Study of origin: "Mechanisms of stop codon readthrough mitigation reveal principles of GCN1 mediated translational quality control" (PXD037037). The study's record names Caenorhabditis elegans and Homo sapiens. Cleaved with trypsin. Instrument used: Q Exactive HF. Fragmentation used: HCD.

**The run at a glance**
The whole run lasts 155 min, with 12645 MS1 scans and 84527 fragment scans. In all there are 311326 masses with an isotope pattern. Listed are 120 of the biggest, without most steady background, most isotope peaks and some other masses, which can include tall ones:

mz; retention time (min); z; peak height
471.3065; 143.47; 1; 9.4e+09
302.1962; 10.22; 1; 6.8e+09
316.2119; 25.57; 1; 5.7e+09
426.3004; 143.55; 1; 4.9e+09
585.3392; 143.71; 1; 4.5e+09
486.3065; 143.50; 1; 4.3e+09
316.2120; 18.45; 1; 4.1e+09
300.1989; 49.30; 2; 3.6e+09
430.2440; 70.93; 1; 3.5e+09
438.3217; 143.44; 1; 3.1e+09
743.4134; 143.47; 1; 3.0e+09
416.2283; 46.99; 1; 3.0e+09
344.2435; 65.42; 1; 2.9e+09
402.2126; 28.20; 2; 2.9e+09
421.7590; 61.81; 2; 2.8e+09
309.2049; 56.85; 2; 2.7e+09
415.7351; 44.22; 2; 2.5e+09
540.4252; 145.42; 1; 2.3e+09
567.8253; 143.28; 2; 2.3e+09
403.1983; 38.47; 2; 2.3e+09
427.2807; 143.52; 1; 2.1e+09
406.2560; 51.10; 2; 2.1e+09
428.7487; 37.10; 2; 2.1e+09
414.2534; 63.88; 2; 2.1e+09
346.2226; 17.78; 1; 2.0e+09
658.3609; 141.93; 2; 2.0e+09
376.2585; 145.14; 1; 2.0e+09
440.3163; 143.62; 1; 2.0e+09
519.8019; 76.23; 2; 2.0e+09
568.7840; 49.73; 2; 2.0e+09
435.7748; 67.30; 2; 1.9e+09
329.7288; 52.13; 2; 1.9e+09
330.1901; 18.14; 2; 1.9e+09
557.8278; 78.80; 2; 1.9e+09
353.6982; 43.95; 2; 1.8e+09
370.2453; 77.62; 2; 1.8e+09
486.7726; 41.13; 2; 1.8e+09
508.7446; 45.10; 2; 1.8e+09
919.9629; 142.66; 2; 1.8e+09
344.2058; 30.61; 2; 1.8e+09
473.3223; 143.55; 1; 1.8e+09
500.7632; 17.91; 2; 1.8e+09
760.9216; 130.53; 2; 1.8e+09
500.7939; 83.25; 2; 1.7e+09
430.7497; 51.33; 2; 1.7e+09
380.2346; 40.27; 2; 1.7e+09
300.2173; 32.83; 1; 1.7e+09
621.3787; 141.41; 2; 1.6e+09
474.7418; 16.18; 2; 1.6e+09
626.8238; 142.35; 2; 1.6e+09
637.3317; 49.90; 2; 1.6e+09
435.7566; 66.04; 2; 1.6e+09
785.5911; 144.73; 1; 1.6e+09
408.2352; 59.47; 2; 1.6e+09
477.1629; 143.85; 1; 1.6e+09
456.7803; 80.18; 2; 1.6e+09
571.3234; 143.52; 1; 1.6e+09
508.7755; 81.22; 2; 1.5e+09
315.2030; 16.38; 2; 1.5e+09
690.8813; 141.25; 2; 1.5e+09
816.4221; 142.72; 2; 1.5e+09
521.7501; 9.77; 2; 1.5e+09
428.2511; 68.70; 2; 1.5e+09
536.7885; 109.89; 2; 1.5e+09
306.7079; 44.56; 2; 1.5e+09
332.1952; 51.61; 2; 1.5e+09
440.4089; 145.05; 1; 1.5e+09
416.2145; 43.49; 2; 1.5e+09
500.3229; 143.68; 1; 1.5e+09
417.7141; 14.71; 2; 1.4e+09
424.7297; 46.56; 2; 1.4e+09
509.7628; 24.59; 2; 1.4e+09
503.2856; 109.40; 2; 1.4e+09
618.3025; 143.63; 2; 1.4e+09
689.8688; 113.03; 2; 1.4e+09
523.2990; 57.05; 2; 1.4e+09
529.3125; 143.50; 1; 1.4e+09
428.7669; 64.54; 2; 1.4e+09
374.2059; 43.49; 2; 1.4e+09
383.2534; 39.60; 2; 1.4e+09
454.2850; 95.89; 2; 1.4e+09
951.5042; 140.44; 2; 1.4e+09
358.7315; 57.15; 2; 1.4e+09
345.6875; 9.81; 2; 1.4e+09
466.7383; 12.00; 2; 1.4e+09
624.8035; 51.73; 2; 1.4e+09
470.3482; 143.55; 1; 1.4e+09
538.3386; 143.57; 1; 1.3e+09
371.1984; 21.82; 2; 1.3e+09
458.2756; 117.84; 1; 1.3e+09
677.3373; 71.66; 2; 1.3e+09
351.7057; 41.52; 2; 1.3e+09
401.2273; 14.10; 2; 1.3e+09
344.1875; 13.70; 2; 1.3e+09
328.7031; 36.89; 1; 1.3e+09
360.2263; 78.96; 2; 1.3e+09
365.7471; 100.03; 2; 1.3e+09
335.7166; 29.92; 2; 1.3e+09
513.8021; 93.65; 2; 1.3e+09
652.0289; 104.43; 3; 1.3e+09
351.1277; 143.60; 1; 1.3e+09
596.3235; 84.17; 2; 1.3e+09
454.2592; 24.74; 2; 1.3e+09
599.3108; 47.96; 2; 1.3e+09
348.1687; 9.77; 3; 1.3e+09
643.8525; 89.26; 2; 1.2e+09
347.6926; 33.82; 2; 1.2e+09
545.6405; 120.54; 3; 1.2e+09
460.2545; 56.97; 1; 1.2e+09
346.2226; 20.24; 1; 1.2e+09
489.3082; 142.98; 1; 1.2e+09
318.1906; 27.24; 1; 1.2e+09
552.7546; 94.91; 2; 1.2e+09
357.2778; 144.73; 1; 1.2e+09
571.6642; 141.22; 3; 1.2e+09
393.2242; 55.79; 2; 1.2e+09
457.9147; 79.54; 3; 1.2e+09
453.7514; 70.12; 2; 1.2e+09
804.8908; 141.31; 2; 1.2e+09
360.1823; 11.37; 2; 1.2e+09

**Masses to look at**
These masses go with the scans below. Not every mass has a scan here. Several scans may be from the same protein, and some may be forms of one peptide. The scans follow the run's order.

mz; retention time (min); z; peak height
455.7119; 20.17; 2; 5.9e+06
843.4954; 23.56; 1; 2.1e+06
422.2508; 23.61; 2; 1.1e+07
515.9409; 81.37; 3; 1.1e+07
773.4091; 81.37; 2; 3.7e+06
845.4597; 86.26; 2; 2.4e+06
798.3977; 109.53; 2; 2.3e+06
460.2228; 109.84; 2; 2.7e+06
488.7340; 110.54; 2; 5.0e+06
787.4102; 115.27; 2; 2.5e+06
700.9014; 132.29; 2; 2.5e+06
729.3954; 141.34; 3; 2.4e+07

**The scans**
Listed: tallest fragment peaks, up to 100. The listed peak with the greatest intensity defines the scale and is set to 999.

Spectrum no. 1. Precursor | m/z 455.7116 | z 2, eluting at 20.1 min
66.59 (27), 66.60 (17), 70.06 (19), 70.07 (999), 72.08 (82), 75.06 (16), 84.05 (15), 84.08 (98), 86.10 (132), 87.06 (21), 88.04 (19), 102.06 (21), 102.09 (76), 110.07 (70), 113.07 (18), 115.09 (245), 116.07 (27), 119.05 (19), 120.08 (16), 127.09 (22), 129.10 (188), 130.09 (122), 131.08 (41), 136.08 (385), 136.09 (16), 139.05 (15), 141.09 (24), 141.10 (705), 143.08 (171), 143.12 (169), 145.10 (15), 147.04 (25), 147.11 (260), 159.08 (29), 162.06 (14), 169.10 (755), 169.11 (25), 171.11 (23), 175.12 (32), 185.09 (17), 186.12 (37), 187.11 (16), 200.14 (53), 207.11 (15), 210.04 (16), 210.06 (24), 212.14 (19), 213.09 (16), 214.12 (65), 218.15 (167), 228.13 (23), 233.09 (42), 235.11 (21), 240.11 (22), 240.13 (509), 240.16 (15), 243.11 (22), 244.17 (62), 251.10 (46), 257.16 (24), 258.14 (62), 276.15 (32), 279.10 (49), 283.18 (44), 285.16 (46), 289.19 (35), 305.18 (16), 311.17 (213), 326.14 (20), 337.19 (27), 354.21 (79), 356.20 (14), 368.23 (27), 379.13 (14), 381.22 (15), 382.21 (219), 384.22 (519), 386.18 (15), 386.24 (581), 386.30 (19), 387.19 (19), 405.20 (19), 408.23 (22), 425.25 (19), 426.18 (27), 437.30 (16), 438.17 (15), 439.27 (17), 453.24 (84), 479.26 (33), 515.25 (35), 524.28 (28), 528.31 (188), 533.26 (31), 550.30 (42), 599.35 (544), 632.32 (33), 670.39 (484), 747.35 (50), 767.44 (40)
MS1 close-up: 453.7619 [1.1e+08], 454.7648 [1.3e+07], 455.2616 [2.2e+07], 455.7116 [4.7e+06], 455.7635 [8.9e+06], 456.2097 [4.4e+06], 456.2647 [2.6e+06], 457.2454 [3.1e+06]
Matched peaks: 72.08 (immonium V); 84.05 (immonium E-H2O); 84.08 (immonium K-NH3); 88.04 (immonium D); 102.06 (immonium E); 129.10 (y(1)-H2O); 130.09 (y(1)-NH3); 136.08 (immonium Y); 147.11 (y(1)); 251.10 (a(2)); 258.14 (y(2)-H2O); 276.15 (y(2)); 279.10 (b(2)); 387.19 (y(3)-H2O); 405.20 (y(3)); 515.25 (y(4)-H2O); 533.26 (y(4)); 632.32 (y(5)); 747.35 (y(6))
Match: YDVQEEK - strong, 90%
Source protein: Hypoxia up-regulated protein 1 (CELE_T24H7.2, Q22758)

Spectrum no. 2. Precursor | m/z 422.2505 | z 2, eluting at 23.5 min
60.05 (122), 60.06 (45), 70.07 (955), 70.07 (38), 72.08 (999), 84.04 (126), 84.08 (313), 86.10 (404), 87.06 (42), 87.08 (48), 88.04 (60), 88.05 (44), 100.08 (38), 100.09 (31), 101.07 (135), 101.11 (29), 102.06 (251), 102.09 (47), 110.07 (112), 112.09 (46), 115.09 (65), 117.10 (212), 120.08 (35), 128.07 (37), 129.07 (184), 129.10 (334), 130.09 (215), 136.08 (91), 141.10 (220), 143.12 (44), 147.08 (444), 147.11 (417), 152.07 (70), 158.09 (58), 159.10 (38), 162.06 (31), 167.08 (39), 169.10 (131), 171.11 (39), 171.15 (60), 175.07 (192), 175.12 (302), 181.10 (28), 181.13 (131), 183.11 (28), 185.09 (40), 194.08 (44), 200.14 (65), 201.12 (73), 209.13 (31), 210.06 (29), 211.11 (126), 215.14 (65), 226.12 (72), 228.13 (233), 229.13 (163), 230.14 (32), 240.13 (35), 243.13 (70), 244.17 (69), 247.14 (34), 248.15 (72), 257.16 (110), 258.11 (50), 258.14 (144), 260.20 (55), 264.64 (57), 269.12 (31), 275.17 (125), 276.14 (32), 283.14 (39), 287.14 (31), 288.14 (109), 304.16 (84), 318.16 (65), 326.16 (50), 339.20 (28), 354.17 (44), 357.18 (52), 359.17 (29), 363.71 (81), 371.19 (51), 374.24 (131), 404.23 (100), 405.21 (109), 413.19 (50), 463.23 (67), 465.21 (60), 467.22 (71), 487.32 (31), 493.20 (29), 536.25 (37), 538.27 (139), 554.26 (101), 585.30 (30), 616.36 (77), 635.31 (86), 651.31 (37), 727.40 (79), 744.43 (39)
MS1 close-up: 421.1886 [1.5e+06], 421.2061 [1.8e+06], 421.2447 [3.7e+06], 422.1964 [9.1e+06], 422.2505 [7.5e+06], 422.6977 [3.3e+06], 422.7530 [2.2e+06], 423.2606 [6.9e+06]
Matched peaks: 72.08 (immonium V); 84.04 (immonium E-H2O); 84.08 (immonium K-NH3); 86.10 (immonium L/I); 101.07 (immonium Q); 101.11 (immonium K); 102.06 (immonium E); 129.10 (y(1)-H2O); 130.09 (y(1)-NH3); 147.11 (y(1)); 200.14 (a(2)); 211.11 (b(2)-NH3); 228.13 (b(2)); 244.17 (y(4)(2+)); 257.16 (y(2)-H2O); 258.14 (y(2)-NH3); 275.17 (y(2)); 357.18 (b(3)); 363.71 (y(6)-H2O(2+)); 371.19 (int QEI); 374.24 (y(3)); 487.32 (y(4)); 616.36 (y(5)); 727.40 (y(6)-NH3); 744.43 (y(6))
Match: VQEIVQK - very strong, 99%
Source protein: Hypoxia up-regulated protein 1 (CELE_T24H7.2, Q22758)

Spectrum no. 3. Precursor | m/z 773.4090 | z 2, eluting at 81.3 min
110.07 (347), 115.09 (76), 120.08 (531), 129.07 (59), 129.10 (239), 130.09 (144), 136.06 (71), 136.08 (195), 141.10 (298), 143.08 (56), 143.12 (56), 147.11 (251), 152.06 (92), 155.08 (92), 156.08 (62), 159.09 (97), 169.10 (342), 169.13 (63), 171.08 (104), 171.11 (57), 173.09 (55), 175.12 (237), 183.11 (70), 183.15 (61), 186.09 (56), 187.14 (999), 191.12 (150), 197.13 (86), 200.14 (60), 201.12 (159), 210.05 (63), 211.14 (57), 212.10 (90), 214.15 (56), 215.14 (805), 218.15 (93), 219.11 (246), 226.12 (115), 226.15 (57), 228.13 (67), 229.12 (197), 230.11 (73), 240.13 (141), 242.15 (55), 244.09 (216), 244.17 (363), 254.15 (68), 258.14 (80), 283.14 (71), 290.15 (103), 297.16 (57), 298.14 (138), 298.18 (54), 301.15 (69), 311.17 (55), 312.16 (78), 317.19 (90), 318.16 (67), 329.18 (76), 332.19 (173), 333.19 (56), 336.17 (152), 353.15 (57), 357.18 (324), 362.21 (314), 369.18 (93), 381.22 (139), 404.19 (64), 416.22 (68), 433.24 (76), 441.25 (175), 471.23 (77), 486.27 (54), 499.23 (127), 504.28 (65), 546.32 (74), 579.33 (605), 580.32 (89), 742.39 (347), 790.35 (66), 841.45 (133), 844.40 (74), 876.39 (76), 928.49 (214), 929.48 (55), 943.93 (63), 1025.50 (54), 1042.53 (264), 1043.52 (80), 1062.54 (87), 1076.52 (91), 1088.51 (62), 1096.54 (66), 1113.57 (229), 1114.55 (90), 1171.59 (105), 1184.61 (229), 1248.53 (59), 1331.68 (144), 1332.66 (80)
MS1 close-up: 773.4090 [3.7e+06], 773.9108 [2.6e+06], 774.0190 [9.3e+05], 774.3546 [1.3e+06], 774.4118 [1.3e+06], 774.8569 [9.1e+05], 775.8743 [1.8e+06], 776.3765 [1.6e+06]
Matched peaks: 110.07 (immonium H); 115.09 (int AA-CO); 120.08 (immonium F); 129.10 (y(1)-H2O); 130.09 (y(1)-NH3); 136.08 (immonium Y); 143.08 (int AA); 147.11 (y(1)); 186.09 (int AN); 187.14 (a(2)); 191.12 (int FA-CO); 197.13 (b(2)-H2O); 215.14 (b(2)); 219.11 (int FA); 226.15 (y(2)-H2O); 244.17 (y(2)); 283.14 (int NSV-H2O); 290.15 (int FAA); 301.15 (int NSV); 318.16 (int PTH-H2O); 332.19 (int LFA); 336.17 (int PTH); 362.21 (b(3)); 381.22 (y(3)); 404.19 (int FAAN); 433.24 (b(4)); 486.27 (b(5)-H2O); 499.23 (int YPTH); 504.28 (b(5)); 579.33 (y(5)); 742.39 (y(6)); 841.45 (y(7)); 928.49 (y(8)); 1025.50 (y(9)-NH3); 1042.53 (y(9)); 1096.54 (y(10)-NH3); 1113.57 (y(10)); 1184.61 (y(11)); 1331.68 (y(12))
Match: TLFAANSVYPTHPK - very strong, 99%
Source protein: Hypoxia up-regulated protein 1 (CELE_T24H7.2, Q22758)

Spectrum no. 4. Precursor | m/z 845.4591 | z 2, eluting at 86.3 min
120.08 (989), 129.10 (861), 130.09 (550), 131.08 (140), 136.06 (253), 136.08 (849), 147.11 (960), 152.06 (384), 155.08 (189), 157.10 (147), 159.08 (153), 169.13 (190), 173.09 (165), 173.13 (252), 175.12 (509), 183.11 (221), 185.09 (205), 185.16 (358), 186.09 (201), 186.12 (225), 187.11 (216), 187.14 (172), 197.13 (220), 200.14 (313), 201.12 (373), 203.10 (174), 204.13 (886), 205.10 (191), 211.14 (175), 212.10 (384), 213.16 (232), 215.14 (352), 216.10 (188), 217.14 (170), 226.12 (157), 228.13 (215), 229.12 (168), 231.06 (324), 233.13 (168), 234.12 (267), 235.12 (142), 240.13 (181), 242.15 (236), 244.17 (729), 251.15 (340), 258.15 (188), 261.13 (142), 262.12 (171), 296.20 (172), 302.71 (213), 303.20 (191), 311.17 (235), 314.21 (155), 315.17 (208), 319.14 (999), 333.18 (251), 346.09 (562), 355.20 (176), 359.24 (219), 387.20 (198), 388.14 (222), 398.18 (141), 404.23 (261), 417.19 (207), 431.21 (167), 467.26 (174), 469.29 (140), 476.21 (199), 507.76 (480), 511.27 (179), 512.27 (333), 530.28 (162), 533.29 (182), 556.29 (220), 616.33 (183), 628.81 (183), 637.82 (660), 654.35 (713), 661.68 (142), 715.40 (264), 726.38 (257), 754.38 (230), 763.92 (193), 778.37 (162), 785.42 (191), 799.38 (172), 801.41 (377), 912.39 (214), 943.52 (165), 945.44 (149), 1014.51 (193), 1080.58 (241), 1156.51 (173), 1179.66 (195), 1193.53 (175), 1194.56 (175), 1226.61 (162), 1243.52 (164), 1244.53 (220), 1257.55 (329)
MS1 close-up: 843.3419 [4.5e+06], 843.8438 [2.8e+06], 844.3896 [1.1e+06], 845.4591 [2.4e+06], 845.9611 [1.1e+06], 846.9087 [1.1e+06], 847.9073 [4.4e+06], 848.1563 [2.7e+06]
Matched peaks: 129.10 (y(1)-H2O); 130.09 (y(1)-NH3); 136.08 (immonium Y); 147.11 (y(1)); 186.12 (y(2)-H2O); 187.11 (y(2)-NH3); 204.13 (y(2)); 233.13 (a(2)); 261.13 (b(2)); 303.20 (y(3)); 398.18 (b(3)); 511.27 (b(4)); 628.81 (b(11)-H2O(2+)); 637.82 (b(11)(2+)); 715.40 (y(13)(2+)); 763.92 (y(14)(2+)); 943.52 (y(9)); 1080.58 (y(10)); 1179.66 (y(11))
Match: YPHLVHGQLNDLVGK - very strong, 99%
Source protein: Hypoxia up-regulated protein 1 (CELE_T24H7.2, Q22758)

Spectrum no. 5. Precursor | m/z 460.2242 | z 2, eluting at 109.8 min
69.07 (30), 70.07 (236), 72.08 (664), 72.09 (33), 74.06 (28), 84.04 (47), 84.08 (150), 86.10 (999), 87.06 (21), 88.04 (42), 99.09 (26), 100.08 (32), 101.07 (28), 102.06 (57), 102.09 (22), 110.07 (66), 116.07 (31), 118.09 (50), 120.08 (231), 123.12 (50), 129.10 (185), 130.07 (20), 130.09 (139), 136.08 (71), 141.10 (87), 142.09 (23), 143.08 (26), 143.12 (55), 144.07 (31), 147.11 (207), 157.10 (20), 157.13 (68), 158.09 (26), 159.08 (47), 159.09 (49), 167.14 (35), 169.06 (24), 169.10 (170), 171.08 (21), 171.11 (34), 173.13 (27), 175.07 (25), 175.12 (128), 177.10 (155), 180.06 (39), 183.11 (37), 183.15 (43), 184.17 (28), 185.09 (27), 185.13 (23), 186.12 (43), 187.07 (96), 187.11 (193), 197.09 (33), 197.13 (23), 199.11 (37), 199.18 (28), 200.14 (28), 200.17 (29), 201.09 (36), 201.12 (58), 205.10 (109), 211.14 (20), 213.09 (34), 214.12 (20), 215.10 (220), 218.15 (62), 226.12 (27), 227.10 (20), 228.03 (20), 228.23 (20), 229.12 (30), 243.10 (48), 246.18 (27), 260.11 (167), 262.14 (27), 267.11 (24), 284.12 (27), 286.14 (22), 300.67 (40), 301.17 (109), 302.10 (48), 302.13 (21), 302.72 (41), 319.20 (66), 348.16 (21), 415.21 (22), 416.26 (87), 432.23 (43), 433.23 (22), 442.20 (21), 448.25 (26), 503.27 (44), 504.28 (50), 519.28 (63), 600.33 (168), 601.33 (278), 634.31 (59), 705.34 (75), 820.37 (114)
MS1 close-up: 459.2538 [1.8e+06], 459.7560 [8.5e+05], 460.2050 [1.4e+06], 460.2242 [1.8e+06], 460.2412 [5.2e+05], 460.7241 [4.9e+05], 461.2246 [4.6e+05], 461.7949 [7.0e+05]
Matched peaks: 72.08 (immonium V); 74.06 (immonium T); 84.04 (immonium E-H2O); 84.08 (immonium K-NH3); 88.04 (immonium D); 102.06 (immonium E); 129.10 (y(1)-H2O); 130.09 (y(1)-NH3); 147.11 (y(1)); 187.11 (a(2)); 197.09 (b(2)-H2O); 200.14 (y(2)-H2O); 201.12 (y(2)-NH3); 215.10 (b(2)); 218.15 (y(2)); 284.12 (int AET-H2O); 286.14 (b(3)); 302.10 (int DAD); 302.13 (int AET); 319.20 (y(3)); 448.25 (y(4)); 519.28 (y(5)); 634.31 (y(6)); 705.34 (y(7)); 820.37 (y(8))
Match: VDADAETAK - very strong, 99%
Source protein: Large ribosomal subunit protein P2 (rplp-2.2, Q9U1X9)

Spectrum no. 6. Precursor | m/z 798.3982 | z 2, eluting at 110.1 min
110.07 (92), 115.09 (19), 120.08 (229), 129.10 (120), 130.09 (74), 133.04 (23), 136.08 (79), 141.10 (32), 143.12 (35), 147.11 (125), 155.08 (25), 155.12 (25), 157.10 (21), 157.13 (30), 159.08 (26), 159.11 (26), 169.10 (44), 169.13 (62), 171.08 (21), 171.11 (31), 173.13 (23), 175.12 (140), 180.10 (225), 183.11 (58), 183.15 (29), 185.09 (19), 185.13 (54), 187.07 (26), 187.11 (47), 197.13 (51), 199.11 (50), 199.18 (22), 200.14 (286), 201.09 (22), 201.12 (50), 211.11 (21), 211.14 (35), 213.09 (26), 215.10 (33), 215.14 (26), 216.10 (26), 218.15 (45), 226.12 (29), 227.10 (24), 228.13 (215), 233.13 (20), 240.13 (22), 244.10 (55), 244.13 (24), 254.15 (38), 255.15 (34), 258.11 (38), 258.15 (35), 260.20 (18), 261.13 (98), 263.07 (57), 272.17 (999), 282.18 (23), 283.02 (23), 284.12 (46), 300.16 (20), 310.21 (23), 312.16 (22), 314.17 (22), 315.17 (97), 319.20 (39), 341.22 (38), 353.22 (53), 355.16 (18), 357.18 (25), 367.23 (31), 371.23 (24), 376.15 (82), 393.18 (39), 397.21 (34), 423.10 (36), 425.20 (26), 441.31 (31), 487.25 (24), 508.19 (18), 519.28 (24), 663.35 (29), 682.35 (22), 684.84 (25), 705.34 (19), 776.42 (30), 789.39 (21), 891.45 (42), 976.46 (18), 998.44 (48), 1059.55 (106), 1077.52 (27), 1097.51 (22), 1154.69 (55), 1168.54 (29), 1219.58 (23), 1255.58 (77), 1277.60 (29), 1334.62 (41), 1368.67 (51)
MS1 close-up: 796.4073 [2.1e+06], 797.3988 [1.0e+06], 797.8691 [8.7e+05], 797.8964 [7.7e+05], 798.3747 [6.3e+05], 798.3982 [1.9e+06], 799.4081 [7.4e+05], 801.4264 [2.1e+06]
Relative to scan 5, the neutral mass is about 676.35 Da heavier. Recurring here: that scan's y(1), y(2), y(3), y(5) and y(7). Shifted by that mass: that scan's b(2) to 891.45 (b(9) here).
Matched peaks: 129.10 (y(1)-H2O); 130.09 (y(1)-NH3); 147.11 (y(1)); 200.14 (a(2)); 201.12 (y(2)-NH3); 211.11 (b(2)-NH3); 218.15 (y(2)); 228.13 (b(2)); 240.13 (int SAV-H2O); 258.15 (int SAV); 315.17 (int SAVG); 319.20 (y(3)); 341.22 (b(3)); 371.23 (int LSAV); 519.28 (y(5)); 684.84 (y(14)(2+)); 705.34 (y(7)); 789.39 (precursor-H2O(2+)); 891.45 (b(9)); 998.44 (y(10)); 1077.52 (b(11)); 1097.51 (y(11)); 1168.54 (y(12)); 1255.58 (y(13)); 1277.60 (b(13)); 1368.67 (y(14))
Match: NILSAVGVDADAETAK and a sodium ion in place of a proton (+21.982 Da), position not fixed by the fragments - strong, 90%
Source protein: Large ribosomal subunit protein P2 (rplp-2.2, Q9U1X9)

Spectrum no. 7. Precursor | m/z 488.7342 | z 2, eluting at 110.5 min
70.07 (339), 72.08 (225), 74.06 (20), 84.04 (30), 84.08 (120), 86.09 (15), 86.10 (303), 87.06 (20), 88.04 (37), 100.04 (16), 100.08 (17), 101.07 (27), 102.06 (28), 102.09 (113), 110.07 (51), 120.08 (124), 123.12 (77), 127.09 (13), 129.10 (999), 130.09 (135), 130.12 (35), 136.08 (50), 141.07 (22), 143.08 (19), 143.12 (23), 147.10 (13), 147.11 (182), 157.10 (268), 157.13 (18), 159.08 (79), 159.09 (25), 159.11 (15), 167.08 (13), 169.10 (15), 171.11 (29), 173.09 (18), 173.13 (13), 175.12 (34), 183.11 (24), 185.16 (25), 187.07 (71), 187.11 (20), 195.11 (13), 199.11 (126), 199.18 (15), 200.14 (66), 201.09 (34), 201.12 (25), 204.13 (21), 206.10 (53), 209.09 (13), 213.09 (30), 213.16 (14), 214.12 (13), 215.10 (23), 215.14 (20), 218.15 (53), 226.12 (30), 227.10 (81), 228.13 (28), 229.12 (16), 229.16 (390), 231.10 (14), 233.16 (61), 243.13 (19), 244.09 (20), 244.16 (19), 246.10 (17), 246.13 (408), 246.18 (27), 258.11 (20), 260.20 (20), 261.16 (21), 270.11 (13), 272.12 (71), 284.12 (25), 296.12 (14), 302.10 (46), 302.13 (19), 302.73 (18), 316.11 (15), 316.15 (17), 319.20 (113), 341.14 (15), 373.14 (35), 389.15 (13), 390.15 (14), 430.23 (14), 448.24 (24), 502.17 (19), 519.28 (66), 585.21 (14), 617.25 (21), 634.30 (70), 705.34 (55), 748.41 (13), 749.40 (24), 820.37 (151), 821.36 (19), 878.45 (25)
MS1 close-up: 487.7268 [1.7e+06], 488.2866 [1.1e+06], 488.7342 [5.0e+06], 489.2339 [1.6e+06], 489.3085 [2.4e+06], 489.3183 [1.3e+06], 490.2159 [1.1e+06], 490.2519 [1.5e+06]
Compared with scan 5, this peptide measures about 57.02 Da heavier. Shared peaks include scan 5's y(1), y(2), y(3), y(4), y(5), y(6), y(7) and y(8). Shifted by that mass: scan 5's b(2) to 272.12 (b(3) here).
Matched peaks: 72.08 (immonium V); 74.06 (immonium T); 84.04 (immonium E-H2O); 84.08 (immonium K-NH3); 88.04 (immonium D); 102.06 (immonium E); 129.10 (a(2)); 130.09 (y(1)-NH3); 147.11 (y(1)); 157.10 (b(2)); 200.14 (y(2)-H2O); 201.12 (y(2)-NH3); 218.15 (y(2)); 258.11 (int ADA); 272.12 (b(3)); 284.12 (int AET-H2O); 302.10 (int DAD); 302.13 (int AET); 316.11 (int DAE); 319.20 (y(3)); 373.14 (int DADA); 430.23 (y(4)-H2O); 448.24 (y(4)); 519.28 (y(5)); 634.30 (y(6)); 705.34 (y(7)); 820.37 (y(8))
Match: GVDADAETAK - very strong, 99%
Source protein: Large ribosomal subunit protein P2 (rplp-2.2, Q9U1X9)

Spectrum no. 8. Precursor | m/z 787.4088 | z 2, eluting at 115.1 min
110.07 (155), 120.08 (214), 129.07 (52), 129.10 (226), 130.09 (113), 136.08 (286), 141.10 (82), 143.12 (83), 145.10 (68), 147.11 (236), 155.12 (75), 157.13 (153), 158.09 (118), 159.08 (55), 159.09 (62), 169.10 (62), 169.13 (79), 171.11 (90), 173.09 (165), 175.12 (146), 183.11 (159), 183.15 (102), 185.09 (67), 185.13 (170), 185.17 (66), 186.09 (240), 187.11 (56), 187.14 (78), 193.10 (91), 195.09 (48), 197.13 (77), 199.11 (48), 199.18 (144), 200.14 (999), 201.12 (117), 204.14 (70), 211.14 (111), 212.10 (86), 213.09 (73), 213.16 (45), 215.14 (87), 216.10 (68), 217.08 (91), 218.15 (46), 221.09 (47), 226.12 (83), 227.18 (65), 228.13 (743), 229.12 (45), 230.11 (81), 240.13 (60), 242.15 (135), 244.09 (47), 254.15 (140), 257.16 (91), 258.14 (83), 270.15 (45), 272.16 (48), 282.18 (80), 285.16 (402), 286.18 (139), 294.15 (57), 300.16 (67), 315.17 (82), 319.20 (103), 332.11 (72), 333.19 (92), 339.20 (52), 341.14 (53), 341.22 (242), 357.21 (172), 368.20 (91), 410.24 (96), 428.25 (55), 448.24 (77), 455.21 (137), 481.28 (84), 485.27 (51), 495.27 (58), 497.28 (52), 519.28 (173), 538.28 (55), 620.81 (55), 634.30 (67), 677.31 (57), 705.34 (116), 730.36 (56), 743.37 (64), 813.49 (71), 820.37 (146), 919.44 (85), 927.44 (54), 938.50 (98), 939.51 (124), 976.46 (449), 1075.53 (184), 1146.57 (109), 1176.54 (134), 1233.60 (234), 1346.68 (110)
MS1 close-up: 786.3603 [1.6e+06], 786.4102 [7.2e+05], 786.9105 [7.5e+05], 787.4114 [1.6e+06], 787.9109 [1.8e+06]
Compared with scan 6, the neutral mass is about 21.98 Da lighter. Shared peaks include that scan's b(2), b(3), y(1), y(2), y(3), y(5) and y(7). Moved by the same mass: scan 6's y(10) to 976.46, y(11) to 1075.53, y(12) to 1146.57, y(13) to 1233.60, y(14) to 1346.68.
Matched peaks: 129.10 (y(1)-H2O); 130.09 (y(1)-NH3); 147.11 (y(1)); 200.14 (a(2)); 201.12 (y(2)-NH3); 218.15 (y(2)); 228.13 (b(2)); 240.13 (int SAV-H2O); 258.14 (int SAV); 315.17 (int SAVG); 319.20 (y(3)); 341.22 (b(3)); 410.24 (b(4)-H2O); 428.25 (b(4)); 448.24 (y(4)); 481.28 (b(5)-H2O); 519.28 (y(5)); 634.30 (y(6)); 705.34 (y(7)); 820.37 (y(8)); 919.44 (y(9)); 976.46 (y(10)); 1075.53 (y(11)); 1146.57 (y(12)); 1233.60 (y(13)); 1346.68 (y(14))
Match: NILSAVGVDADAETAK - very strong, 99%
Source protein: Large ribosomal subunit protein P2 (rplp-2.2, Q9U1X9)

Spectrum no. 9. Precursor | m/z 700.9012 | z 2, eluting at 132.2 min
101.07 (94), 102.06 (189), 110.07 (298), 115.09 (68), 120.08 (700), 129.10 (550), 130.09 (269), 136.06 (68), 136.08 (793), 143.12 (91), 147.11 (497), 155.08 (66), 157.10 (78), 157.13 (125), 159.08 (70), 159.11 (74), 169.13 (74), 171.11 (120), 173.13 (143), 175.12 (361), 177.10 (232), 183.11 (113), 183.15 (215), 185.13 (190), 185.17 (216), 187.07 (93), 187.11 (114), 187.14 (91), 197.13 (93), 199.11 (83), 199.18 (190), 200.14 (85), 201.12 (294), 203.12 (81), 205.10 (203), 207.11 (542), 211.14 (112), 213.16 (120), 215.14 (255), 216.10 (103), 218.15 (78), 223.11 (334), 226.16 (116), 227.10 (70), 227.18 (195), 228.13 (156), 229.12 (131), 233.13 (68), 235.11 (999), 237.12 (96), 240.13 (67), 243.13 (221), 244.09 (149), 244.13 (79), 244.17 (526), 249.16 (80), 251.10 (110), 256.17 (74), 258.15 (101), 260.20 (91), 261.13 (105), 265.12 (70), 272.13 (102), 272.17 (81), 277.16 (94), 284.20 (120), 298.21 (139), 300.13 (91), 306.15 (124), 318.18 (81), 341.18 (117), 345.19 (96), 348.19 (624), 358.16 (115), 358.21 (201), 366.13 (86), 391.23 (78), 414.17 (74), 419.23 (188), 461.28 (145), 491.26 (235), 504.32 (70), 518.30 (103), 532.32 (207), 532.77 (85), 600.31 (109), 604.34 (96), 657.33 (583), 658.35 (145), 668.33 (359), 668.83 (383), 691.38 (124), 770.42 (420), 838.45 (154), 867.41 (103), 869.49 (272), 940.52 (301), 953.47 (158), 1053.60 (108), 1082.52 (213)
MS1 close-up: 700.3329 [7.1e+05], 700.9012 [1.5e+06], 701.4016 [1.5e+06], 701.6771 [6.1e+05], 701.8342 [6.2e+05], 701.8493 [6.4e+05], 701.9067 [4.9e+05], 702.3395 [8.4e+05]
Matched peaks: 129.10 (y(1)-H2O); 130.09 (y(1)-NH3); 136.08 (immonium Y); 147.11 (y(1)); 207.11 (a(2)); 226.16 (y(2)-H2O); 228.13 (int LGG); 235.11 (b(2)); 244.17 (y(2)); 284.20 (int LAV); 298.21 (int LLA); 300.13 (int NAN); 341.18 (y(3)-NH3); 348.19 (b(3)); 358.21 (y(3)); 461.28 (b(4)); 504.32 (a(5)); 532.32 (b(5)); 600.31 (y(6)); 657.33 (y(7)); 770.42 (y(8)); 869.49 (y(9)); 940.52 (y(10)); 1053.60 (y(11))
Match: AYLLAVLGGNANPK - very strong, 99%
Source protein: Large ribosomal subunit protein P2 (rplp-2.2, Q9U1X9)

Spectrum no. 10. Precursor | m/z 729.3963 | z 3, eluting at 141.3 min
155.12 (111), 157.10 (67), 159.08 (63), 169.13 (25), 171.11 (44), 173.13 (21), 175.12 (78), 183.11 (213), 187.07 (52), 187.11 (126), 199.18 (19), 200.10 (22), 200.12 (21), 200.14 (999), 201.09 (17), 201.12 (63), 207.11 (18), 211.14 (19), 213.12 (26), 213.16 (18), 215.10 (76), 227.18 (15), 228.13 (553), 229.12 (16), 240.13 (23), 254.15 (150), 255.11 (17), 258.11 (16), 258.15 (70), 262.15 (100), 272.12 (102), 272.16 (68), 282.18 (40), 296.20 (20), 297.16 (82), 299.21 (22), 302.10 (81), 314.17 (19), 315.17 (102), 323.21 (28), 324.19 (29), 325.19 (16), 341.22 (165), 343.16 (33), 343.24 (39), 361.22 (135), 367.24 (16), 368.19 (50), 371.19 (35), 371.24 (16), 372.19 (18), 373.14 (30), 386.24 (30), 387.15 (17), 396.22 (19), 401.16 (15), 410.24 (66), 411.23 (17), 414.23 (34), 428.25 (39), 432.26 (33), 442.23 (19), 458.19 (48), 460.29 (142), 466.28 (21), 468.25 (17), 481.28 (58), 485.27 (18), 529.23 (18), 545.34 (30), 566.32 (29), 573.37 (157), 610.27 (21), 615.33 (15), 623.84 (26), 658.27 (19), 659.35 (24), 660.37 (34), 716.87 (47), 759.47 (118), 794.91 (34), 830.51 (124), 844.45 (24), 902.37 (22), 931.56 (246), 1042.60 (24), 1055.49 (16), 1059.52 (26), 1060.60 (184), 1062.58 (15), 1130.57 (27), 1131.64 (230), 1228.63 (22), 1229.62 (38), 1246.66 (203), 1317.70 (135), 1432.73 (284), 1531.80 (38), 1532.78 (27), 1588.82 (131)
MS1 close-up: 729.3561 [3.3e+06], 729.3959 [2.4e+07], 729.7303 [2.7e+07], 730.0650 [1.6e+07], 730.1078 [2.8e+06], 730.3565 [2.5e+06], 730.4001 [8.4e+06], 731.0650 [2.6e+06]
Against scan 8, the neutral mass is about 612.36 Da heavier. The peaks in common include scan 8's b(2), b(3) and b(4). Shifted by that mass: scan 8's y(1) to 759.47 (y(6) here), y(2) to 830.51 (y(7) here), y(3) to 931.56 (y(8) here), y(4) to 1060.60 (y(9) here), y(5) to 1131.64 (y(10) here).
Matched peaks: 157.10 (int VG); 159.08 (int SA); 171.11 (int AV); 173.13 (int LS-CO); 175.12 (y(1)); 183.11 (int LS-H2O); 187.07 (int DA); 187.11 (int VS); 199.18 (int IL-CO); 200.14 (a(2)); 201.09 (int AE); 201.12 (int LS); 213.16 (int LV); 215.10 (int VD); 227.18 (int IL); 228.13 (b(2)); 254.15 (int LSA-H2O); 258.11 (int ADA); 258.15 (int AK(cm)); 262.15 (y(2)); 272.12 (int GVD); 272.16 (int LSA); 302.10 (int DAD); 315.17 (int SAVG); 323.21 (b(3)-H2O); 324.19 (b(3)-NH3); 341.22 (b(3)); 343.16 (int GVDA); 361.22 (y(3)); 371.19 (int VGVD); 371.24 (y(6)-H2O(2+)); 373.14 (int DADA); 387.15 (int ADAE); 410.24 (b(4)-H2O); 428.25 (b(4)); 460.29 (y(4)); 466.28 (y(8)(2+)); 481.28 (b(5)-H2O); 566.32 (y(10)(2+)); 573.37 (y(5)); 615.33 (y(11)-NH3(2+)); 623.84 (y(11)(2+)); 659.35 (y(12)(2+)); 716.87 (y(13)(2+)); 759.47 (y(6)); 794.91 (y(15)(2+)); 830.51 (y(7)); 844.45 (y(16)(2+)); 931.56 (y(8)); 1042.60 (y(9)-H2O); 1060.60 (y(9)); 1131.64 (y(10)); 1246.66 (y(11)); 1317.70 (y(12)); 1432.73 (y(13)); 1531.80 (y(14)); 1588.82 (y(15))
Match: NILSAVGVDADAETAK(cm)LVVSR - moderate, 75%
Source protein: Large ribosomal subunit protein P2 (rplp-2.2, Q9U1X9), if the peptide is right

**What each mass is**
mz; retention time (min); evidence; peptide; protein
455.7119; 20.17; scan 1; YDVQEEK; Hypoxia up-regulated protein 1 (Q22758)
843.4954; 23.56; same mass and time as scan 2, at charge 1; VQEIVQK; Hypoxia up-regulated protein 1 (Q22758)
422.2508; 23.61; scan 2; VQEIVQK; Hypoxia up-regulated protein 1 (Q22758)
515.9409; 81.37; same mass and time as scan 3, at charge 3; TLFAANSVYPTHPK; Hypoxia up-regulated protein 1 (Q22758)
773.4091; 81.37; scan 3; TLFAANSVYPTHPK; Hypoxia up-regulated protein 1 (Q22758)
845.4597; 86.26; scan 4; YPHLVHGQLNDLVGK; Hypoxia up-regulated protein 1 (Q22758)
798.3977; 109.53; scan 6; NILSAVGVDADAETAK with a sodium ion in place of a proton (+21.982 Da); the site is not settled; rplp-2.2
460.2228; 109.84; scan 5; VDADAETAK; rplp-2.2
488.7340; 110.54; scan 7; GVDADAETAK; rplp-2.2
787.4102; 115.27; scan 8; NILSAVGVDADAETAK; rplp-2.2
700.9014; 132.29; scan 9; AYLLAVLGGNANPK; rplp-2.2
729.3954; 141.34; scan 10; NILSAVGVDADAETAK(cm)LVVSR (uncertain); rplp-2.2, if the peptide is right

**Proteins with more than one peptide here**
- Scans 1, 2, 3 and 4: 4 peptides of Hypoxia up-regulated protein 1 (CELE_T24H7.2, Q22758). These scans cover residues 83-97, 381-387, 459-472 and 671-677 of its 925 residues.
- Scans 5, 6, 7, 8 and 9: 4 peptides of Large ribosomal subunit protein P2 (rplp-2.2, Q9U1X9). These scans cover residues 6-19 and 25-40 of its 110 residues. Scan 10 may belong here too.